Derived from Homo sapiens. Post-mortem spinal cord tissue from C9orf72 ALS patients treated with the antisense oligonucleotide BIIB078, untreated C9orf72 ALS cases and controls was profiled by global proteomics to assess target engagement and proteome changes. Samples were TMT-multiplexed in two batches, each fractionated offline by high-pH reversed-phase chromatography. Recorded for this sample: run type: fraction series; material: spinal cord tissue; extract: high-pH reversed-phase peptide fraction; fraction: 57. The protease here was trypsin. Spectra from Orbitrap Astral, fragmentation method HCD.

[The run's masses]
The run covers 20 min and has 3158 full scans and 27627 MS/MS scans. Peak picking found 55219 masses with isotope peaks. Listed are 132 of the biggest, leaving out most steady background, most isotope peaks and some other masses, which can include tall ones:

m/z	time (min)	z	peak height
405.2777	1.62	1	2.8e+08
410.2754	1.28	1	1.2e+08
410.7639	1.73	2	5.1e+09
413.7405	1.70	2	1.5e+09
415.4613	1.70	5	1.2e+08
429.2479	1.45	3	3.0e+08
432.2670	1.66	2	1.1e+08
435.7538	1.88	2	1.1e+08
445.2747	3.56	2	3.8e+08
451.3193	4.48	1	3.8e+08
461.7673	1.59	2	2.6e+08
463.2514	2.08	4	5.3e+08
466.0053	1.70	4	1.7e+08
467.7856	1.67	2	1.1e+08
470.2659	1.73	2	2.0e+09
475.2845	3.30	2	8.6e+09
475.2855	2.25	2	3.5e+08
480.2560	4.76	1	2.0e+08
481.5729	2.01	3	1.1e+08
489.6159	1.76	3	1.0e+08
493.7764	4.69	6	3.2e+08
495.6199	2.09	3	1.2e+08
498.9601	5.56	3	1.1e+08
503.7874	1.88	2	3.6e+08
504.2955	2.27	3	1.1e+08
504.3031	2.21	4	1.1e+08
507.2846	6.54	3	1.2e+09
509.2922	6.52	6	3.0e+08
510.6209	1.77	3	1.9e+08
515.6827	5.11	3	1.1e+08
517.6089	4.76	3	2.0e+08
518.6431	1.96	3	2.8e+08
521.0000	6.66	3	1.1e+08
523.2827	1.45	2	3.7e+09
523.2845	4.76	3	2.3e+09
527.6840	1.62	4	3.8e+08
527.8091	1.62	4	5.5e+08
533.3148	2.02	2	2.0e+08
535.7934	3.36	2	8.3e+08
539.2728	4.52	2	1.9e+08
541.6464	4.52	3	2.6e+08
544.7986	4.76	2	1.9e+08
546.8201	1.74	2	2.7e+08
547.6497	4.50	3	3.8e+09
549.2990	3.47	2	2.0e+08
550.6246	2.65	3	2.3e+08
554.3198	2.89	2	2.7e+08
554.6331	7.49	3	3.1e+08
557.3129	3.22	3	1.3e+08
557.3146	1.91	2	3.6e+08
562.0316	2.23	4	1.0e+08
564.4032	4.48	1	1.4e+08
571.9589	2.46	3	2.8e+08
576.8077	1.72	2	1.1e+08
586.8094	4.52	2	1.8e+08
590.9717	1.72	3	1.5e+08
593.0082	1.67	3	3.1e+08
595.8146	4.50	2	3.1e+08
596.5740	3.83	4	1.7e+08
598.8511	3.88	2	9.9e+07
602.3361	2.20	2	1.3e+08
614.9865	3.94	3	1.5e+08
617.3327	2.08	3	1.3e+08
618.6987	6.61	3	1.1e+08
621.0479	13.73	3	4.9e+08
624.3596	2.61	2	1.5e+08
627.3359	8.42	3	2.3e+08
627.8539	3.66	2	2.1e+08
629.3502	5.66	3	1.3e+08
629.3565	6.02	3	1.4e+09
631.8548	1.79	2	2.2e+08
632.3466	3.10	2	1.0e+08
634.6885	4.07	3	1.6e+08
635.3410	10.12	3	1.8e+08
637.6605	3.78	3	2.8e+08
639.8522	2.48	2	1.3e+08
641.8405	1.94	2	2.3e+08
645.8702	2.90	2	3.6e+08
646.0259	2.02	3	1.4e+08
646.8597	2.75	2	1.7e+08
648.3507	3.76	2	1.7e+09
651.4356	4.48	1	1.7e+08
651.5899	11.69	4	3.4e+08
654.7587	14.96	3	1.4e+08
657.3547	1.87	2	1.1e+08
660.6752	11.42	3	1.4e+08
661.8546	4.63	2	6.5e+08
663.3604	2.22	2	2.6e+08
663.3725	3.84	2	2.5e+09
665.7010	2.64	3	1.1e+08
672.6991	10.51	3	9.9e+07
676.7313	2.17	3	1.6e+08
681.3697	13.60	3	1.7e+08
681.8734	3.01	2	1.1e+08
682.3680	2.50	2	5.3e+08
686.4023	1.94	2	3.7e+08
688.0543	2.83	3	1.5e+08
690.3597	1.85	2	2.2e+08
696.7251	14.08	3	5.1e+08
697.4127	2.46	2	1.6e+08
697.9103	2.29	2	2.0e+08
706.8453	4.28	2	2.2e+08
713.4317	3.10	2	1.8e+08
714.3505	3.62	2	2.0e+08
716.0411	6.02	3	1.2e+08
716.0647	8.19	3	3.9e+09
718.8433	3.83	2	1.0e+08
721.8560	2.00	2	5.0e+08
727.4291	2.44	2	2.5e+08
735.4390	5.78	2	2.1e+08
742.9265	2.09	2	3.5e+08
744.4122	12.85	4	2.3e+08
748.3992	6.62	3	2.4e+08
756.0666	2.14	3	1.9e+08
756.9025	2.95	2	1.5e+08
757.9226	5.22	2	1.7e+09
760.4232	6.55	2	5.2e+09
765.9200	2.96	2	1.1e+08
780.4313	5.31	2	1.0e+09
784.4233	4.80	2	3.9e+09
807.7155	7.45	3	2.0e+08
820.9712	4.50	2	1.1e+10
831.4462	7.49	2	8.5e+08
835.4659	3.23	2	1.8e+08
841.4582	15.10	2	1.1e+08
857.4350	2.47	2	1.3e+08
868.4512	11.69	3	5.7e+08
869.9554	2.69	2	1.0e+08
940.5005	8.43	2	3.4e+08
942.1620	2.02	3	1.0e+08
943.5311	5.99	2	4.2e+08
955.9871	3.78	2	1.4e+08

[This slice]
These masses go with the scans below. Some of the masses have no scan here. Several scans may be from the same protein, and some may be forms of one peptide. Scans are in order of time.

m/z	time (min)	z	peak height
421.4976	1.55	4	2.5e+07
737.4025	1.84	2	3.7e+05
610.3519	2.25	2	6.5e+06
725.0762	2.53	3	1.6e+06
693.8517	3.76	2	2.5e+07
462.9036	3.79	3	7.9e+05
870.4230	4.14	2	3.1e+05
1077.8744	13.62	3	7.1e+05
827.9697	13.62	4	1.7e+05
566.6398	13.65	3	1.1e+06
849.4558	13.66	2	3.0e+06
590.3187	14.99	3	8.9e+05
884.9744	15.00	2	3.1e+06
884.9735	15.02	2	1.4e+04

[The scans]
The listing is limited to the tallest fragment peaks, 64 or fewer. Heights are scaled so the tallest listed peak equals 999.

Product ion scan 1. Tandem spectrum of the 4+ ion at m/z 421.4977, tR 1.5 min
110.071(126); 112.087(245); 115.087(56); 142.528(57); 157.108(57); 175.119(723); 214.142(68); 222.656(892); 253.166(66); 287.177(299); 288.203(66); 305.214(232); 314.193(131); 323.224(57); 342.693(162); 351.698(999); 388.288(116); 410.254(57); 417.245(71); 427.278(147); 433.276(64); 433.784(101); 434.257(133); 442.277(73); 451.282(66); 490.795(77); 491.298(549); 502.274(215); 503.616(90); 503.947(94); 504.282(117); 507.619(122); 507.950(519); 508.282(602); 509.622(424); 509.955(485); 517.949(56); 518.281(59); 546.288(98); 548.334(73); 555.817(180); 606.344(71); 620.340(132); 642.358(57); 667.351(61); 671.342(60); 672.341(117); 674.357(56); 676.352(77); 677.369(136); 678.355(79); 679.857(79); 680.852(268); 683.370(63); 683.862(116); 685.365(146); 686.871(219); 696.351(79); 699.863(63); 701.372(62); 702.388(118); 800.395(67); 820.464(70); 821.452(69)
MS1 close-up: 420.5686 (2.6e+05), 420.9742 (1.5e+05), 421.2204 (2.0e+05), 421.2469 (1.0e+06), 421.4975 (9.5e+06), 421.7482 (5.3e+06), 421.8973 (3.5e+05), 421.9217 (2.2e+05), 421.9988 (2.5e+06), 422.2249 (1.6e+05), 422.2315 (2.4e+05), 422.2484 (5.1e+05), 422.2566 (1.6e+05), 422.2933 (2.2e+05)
Assignment: (tmtpro)-EK(tmtpro)DEELRR
Reliability: 0.99
Protein: Septin-4 (SEPTIN4, O43236) (or a close relative)
Fragment ions: 175.119 y1, 222.656 y3++, 287.177 y4++, 702.388 y5, 351.698 y5++, 417.245 y7+++, 434.257 b1, 433.784 b2++, 491.298 b3++, 555.817 b4++, 620.340 b5++, 157.108 y1-H2O, 314.193 y2-NH3, 427.278 y3-NH3, 214.142 y3-NH3++, 685.365 y5-NH3, 342.693 y5-H2O++, 800.395 y6-NH3, 548.334 int K(tmtpro)D, 112.087 imm. R-NH3, 305.214 tag ion

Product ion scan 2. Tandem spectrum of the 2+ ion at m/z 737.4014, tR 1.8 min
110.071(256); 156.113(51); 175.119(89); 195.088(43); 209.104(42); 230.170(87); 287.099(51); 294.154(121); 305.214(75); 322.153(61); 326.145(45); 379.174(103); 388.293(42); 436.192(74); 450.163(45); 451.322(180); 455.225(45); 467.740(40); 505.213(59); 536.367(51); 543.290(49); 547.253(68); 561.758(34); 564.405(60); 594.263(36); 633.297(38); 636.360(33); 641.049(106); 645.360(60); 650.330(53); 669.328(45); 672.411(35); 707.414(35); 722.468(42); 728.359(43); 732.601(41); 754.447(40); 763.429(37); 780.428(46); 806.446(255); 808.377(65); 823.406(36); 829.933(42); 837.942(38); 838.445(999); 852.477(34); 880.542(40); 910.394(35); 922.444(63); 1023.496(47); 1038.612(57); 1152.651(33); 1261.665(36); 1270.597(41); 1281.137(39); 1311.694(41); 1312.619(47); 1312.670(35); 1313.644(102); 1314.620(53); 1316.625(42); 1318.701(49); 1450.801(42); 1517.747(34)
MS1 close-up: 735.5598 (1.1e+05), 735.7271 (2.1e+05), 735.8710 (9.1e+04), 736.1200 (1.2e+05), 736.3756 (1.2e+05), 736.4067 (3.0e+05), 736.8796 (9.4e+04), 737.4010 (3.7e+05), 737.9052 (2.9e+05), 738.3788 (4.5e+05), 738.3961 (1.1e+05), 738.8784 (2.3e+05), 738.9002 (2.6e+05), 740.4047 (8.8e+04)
Assignment: (ac)-AAHGGSAASSALK(tmtpro)
Reliability: 0.99
Protein: UBX domain-containing protein 7 (UBXN7, O94888)
Fragment ions: 451.322 y1, 564.405 y2, 722.468 y4, 880.542 y6, 1038.612 y8, 1152.651 y10, 645.360 y11++, 322.153 b3, 379.174 b4, 436.192 b5, 594.263 b7, 910.394 b11, 1023.496 b12, 636.360 y11-H2O++, 505.213 b6-H2O, 294.154 a3, 110.071 imm. H, 305.214 tag ion

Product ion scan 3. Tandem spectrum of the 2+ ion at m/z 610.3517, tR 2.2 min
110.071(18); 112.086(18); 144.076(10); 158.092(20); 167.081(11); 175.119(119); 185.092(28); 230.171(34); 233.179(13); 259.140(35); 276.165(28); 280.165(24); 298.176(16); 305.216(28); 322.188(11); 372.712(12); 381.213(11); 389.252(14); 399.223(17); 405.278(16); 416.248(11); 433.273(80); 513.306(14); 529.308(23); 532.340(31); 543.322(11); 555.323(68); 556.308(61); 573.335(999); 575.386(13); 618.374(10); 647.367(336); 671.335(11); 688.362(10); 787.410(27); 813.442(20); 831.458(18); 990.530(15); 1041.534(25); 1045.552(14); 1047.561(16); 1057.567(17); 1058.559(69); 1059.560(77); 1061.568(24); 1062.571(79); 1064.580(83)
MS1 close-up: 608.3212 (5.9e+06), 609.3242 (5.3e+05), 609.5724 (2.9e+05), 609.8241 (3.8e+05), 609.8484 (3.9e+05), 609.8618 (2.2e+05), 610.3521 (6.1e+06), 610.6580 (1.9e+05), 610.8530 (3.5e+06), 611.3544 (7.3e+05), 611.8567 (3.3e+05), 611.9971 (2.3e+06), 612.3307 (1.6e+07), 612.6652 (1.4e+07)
Assignment: (tmtpro)-QVDPSITR
Reliability: 0.98
Protein: Protein MEMO1 (MEMO1, Q9Y316)
Fragment ions: 175.119 y1, 276.165 y2, 389.252 y3, 573.335 y5, 688.362 y6, 433.273 b1, 532.340 b2, 647.367 b3, 831.458 b5, 158.092 y1-NH3, 259.140 y2-NH3, 555.323 y5-H2O, 556.308 y5-NH3, 671.335 y6-NH3, 813.442 b5-H2O, 405.278 a1, 167.081 int PS-H2O, 185.092 int PS, 280.165 int PSI-H2O, 298.176 int PSI, 399.223 int PSIT, 112.086 imm. R-NH3, 305.216 tag ion

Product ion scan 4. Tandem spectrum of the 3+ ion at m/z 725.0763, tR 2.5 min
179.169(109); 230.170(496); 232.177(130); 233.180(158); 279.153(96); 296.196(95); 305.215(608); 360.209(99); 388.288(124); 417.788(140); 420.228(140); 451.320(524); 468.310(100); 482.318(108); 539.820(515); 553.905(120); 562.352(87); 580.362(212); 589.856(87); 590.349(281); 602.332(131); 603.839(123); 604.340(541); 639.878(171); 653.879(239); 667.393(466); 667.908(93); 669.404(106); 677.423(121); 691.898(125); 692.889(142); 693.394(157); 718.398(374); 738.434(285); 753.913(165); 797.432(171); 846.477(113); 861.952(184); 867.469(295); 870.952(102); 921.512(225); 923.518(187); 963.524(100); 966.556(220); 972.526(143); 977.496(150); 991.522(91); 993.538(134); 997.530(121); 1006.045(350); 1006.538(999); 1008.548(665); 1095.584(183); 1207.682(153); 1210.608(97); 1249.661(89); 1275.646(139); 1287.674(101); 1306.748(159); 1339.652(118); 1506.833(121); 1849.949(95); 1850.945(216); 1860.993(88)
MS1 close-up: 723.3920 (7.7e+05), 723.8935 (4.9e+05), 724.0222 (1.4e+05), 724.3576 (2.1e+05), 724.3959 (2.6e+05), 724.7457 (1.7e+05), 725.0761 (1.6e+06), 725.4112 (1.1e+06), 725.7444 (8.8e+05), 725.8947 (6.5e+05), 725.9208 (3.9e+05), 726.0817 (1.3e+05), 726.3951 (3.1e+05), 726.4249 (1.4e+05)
Assignment: (tmtpro)-MFVGQVPRTWSEK(tmtpro)
Reliability: 0.65
Protein: CUGBP Elav-like family member 1 (CELF1, Q92879), if the peptide is right
Fragment ions: 451.320 y1, 580.362 y2, 667.393 y3, 1207.682 y7, 604.340 y7++, 1306.748 y8, 653.879 y8++, 867.469 b5, 966.556 b6, 1506.833 b10, 753.913 b10++, 797.432 b11++, 861.952 b12++, 562.352 y2-H2O, 305.215 tag ion

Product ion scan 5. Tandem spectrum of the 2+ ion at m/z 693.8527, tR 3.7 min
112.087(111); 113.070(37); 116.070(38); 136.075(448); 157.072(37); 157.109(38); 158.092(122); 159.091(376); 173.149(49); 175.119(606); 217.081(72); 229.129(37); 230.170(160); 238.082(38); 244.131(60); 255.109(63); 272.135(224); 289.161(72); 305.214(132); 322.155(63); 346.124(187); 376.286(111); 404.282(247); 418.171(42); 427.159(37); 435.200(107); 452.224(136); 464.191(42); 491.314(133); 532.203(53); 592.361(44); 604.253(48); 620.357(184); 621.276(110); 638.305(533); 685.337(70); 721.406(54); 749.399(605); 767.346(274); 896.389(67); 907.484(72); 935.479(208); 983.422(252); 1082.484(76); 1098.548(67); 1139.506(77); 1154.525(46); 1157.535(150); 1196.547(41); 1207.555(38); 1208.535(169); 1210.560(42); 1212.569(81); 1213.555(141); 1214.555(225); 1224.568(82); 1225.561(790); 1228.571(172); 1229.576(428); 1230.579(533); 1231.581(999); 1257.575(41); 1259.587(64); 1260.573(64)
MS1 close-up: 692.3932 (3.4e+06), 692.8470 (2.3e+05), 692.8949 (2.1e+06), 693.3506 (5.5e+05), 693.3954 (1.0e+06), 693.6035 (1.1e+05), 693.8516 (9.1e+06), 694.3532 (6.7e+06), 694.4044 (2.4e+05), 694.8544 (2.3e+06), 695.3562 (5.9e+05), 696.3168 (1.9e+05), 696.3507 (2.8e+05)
Assignment: (tmtpro)-VSEEWYNR
Reliability: 0.99
Protein: Collagen alpha-1(XIV) chain (COL14A1, Q05707)
Fragment ions: 175.119 y1, 289.161 y2, 452.224 y3, 638.305 y4, 767.346 y5, 896.389 y6, 983.422 y7, 404.282 b1, 491.314 b2, 620.357 b3, 749.399 b4, 935.479 b5, 1098.548 b6, 157.109 y1-H2O, 158.092 y1-NH3, 272.135 y2-NH3, 435.200 y3-NH3, 621.276 y4-NH3, 376.286 a1, 592.361 a3, 721.406 a4, 907.484 a5, 685.337 precursor-NH3++, 217.081 int SE, 346.124 int SEE, 464.191 int WYN, 532.203 int SEEW, 112.087 imm. R-NH3, 136.075 imm. Y, 159.091 imm. W, 305.214 tag ion

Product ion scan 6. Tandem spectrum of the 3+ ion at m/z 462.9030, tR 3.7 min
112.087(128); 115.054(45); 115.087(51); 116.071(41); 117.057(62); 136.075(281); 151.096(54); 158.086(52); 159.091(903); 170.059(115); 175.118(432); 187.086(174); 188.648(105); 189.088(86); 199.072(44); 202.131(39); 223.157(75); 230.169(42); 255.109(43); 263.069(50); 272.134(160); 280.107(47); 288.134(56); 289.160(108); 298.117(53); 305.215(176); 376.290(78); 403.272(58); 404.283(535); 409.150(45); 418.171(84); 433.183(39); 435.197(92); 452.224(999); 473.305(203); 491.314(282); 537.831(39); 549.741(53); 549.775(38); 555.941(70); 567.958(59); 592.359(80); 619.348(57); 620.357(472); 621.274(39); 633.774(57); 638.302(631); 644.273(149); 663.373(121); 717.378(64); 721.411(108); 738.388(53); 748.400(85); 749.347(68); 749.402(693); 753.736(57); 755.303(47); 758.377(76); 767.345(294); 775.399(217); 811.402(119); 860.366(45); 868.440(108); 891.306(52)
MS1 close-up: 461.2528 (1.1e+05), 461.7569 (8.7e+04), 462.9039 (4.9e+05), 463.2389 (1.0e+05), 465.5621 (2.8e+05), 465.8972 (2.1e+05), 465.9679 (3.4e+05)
Same neutral mass as scan 5, at another charge and at about the same time. Shared peaks include scan 5's b2, b3, b4, y1, y2, y3, y4 and y5.
Assignment: (tmtpro)-VSEEWYNR
Reliability: 0.99
Protein: Collagen alpha-1(XIV) chain (COL14A1, Q05707)
Fragment ions: 175.118 y1, 289.160 y2, 452.224 y3, 638.302 y4, 767.345 y5, 404.283 b1, 491.314 b2, 620.357 b3, 749.402 b4, 272.134 y2-NH3, 435.197 y3-NH3, 621.274 y4-NH3, 473.305 b2-H2O, 376.290 a1, 592.359 a3, 112.087 imm. R-NH3, 136.075 imm. Y, 159.091 imm. W, 305.215 tag ion

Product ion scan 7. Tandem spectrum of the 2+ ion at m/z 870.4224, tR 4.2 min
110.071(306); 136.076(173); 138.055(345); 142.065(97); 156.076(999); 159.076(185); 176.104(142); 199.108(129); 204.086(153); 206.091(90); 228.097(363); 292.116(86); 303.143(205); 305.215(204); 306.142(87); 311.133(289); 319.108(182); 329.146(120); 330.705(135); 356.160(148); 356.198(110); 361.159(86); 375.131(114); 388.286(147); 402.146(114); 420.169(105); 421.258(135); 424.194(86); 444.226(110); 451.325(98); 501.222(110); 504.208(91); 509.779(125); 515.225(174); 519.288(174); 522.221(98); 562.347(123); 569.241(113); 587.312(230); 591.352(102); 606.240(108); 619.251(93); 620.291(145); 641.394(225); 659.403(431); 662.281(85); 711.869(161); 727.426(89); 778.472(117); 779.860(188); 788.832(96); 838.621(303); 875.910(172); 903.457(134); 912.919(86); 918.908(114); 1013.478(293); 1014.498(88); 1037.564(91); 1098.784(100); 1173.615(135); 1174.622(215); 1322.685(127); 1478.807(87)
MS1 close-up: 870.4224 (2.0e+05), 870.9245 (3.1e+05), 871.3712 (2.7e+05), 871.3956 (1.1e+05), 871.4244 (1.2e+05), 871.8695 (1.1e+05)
Assignment: TGC(cam)TFPEK(tmtpro)PDFH
Reliability: 0.99
Protein: Adenosine kinase (ADK, P55263)
Fragment ions: 156.076 y1, 303.143 y2, 515.225 y4, 1173.615 y7, 587.312 y7++, 159.076 b2, 319.108 b3, 1322.685 b9, 402.146 b4-H2O, 641.394 int PEK(tmtpro)-H2O, 659.403 int PEK(tmtpro), 110.071 imm. H, 305.215 tag ion

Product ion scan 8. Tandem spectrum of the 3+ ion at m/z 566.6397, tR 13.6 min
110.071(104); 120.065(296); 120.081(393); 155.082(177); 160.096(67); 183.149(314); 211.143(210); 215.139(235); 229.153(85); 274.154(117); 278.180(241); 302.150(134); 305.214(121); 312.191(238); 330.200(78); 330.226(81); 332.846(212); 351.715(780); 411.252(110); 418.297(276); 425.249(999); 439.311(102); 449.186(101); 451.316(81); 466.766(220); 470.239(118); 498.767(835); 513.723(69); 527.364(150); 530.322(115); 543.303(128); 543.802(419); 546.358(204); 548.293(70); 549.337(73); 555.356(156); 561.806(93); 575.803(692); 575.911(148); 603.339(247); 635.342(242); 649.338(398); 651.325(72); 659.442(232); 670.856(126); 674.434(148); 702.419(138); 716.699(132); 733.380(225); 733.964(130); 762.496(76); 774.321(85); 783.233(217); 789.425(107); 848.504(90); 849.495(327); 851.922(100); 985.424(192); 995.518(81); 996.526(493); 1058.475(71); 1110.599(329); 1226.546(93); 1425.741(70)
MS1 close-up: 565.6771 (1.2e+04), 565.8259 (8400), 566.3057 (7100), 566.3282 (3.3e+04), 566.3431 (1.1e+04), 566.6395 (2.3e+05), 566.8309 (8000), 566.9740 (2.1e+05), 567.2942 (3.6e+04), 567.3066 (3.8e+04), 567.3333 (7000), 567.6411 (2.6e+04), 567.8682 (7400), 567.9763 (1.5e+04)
Assignment: (tmtpro)-LHFFM(ox)PGFAPLT
Reliability: 0.99
Protein: Tubulin beta-4A chain (TUBB4A, P04350) (or a close relative)
Fragment ions: 120.065 y1, 330.200 y3, 418.297 b1, 555.356 b2, 278.180 b2++, 702.419 b3, 351.715 b3++, 849.495 b4, 425.249 b4++, 996.526 b5, 498.767 b5++, 575.803 b7++, 649.338 b8++, 733.380 b10++, 215.139 y2-H2O, 312.191 y3-H2O, 527.364 a2, 674.434 a3, 155.082 int PG, 183.149 int PL-CO, 211.143 int PL, 302.150 int PGF, 449.186 int FM(ox)PG, 470.239 int PGFAP, 110.071 imm. H, 120.081 imm. F, 305.214 tag ion

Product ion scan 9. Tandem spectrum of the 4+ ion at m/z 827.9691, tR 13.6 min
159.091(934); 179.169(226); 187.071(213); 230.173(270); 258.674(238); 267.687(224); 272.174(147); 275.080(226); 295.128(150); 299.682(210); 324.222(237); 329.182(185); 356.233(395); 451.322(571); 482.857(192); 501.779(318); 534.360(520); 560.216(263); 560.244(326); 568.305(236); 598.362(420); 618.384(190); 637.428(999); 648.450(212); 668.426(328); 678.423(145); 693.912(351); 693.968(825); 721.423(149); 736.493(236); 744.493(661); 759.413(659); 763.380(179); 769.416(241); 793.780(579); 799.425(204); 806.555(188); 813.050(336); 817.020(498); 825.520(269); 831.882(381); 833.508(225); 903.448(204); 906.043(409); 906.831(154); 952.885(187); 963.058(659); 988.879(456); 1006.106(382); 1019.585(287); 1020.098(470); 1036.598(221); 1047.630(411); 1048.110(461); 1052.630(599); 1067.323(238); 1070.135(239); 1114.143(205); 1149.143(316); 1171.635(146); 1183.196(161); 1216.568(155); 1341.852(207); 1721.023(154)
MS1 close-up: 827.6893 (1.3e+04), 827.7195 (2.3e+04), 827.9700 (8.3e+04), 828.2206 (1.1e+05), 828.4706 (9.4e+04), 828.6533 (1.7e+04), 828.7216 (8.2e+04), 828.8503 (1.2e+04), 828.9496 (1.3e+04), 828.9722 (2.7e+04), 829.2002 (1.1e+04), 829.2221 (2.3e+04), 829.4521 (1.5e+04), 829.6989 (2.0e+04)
Assignment: (tmtpro)-LLK(tmtpro)PGGVLTYC(cam)NLTSWGELM(ox)K(tmtpro)
Reliability: 0.90
Protein: Guanidinoacetate N-methyltransferase (GAMT, Q14353)
Fragment ions: 451.322 y1, 598.362 y2, 299.682 y2++, 637.428 b7++, 693.968 b8++, 744.493 b9++, 906.043 b11++, 963.058 b12++, 1019.585 b13++, 1070.135 b14++, 534.360 y2-CH4SO, 833.508 y5-CH4SO, 817.020 b10-H2O++, 329.182 int NLT, 159.091 imm. W

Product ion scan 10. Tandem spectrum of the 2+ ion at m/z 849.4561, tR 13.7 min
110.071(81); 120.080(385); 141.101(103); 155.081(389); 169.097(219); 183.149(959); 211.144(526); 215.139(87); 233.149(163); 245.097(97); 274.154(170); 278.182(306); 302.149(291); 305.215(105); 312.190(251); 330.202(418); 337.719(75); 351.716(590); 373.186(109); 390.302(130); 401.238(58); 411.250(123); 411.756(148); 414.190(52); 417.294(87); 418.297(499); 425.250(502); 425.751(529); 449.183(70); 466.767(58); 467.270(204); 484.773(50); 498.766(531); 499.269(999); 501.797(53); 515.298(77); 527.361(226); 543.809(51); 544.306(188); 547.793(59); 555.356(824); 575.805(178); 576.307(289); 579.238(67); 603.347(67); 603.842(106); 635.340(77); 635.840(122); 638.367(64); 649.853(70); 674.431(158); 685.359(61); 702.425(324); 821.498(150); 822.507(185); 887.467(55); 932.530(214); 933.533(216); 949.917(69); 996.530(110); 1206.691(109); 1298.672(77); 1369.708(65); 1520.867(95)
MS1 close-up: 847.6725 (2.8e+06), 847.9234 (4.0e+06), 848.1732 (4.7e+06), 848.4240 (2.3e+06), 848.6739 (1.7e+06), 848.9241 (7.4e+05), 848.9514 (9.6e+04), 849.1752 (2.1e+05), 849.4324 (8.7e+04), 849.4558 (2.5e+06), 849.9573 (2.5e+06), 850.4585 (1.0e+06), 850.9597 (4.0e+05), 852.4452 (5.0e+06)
Same neutral mass as scan 8, in a different charge state and at about the same time. Recurring here: scan 8's b1, b2, b3, b5, b7++ and y3.
Assignment: (tmtpro)-LHFFM(ox)PGFAPLT
Reliability: 0.99
Protein: Tubulin beta-4A chain (TUBB4A, P04350) (or a close relative)
Fragment ions: 233.149 y2, 330.202 y3, 401.238 y4, 418.297 b1, 555.356 b2, 702.425 b3, 996.530 b5, 575.805 b7++, 215.139 y2-H2O, 312.190 y3-H2O, 932.530 b5-CH4SO, 390.302 a1, 527.361 a2, 674.431 a3, 302.149 int PGF, 373.186 int PGFA, 449.183 int FM(ox)PG, 579.238 int HFFM(ox), 110.071 imm. H, 120.080 imm. F, 305.215 tag ion, 933.533 b5-CH4SO M+1

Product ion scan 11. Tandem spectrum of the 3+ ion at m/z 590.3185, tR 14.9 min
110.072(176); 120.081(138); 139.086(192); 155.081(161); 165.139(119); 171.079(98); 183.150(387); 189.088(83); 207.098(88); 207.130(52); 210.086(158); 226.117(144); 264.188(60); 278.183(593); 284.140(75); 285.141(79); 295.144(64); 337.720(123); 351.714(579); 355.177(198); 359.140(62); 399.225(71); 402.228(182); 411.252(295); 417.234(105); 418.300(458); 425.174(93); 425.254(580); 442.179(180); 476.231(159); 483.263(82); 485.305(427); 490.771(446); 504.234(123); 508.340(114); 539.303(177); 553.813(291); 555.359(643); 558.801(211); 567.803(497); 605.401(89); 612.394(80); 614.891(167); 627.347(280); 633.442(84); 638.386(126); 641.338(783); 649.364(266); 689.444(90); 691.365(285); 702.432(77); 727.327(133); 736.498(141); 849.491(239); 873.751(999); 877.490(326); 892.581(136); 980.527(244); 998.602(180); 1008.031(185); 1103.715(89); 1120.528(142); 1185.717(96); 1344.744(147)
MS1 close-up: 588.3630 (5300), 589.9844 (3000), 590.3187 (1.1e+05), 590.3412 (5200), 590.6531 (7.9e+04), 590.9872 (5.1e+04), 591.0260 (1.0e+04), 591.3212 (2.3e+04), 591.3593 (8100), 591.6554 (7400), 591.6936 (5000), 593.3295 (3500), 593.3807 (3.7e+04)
Compared with scan 10, the neutral mass is about 71.04 Da heavier. Shared peaks include that scan's b1, b2 and b3.
Assignment: (tmtpro)-LHFFMPGFAPLTS
Reliability: 0.99
Protein: Tubulin beta-4A chain (TUBB4A, P04350) (or a close relative)
Fragment ions: 207.098 y2, 417.234 y4, 418.300 b1, 555.359 b2, 278.183 b2++, 702.432 b3, 351.714 b3++, 849.491 b4, 425.254 b4++, 980.527 b5, 490.771 b5++, 539.303 b6++, 567.803 b7++, 641.338 b8++, 189.088 y2-H2O, 399.225 y4-H2O, 558.801 b7-H2O++, 155.081 int PG, 295.144 int FF, 110.072 imm. H, 120.081 imm. F

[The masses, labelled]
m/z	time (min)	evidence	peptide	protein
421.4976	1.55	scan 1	(tmtpro)-EK(tmtpro)DEELRR	SEPTIN4 (or a close relative)
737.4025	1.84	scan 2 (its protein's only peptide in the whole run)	(ac)-AAHGGSAASSALK(tmtpro)	UBXN7 (rests on one peptide)
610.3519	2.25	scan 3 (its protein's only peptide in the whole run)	(tmtpro)-QVDPSITR	MEMO1 (rests on one peptide)
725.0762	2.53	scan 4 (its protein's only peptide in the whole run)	(tmtpro)-MFVGQVPRTWSEK(tmtpro) (uncertain)	CELF1, if the peptide is right (rests on one peptide)
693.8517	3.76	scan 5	(tmtpro)-VSEEWYNR	COL14A1
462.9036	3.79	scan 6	(tmtpro)-VSEEWYNR	COL14A1
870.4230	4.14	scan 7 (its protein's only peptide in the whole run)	TGC(cam)TFPEK(tmtpro)PDFH	ADK (rests on one peptide)
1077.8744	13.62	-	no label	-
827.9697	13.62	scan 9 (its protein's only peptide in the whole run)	(tmtpro)-LLK(tmtpro)PGGVLTYC(cam)NLTSWGELM(ox)K(tmtpro)	GAMT (rests on one peptide)
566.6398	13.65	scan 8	(tmtpro)-LHFFM(ox)PGFAPLT	TUBB4A (or a close relative)
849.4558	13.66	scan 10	(tmtpro)-LHFFM(ox)PGFAPLT	TUBB4A (or a close relative)
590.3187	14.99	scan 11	(tmtpro)-LHFFMPGFAPLTS	TUBB4A (or a close relative)
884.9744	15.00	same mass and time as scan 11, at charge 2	(tmtpro)-LHFFMPGFAPLTS	TUBB4A (or a close relative)
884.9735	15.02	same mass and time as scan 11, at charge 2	(tmtpro)-LHFFMPGFAPLTS	TUBB4A (or a close relative)

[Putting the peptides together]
- Scans 8, 10 and 11: 2 peptides of Tubulin beta-4A chain (TUBB4A, P04350). These scans cover residues 263-275 of its 444 residues. Each could also come from a close relative.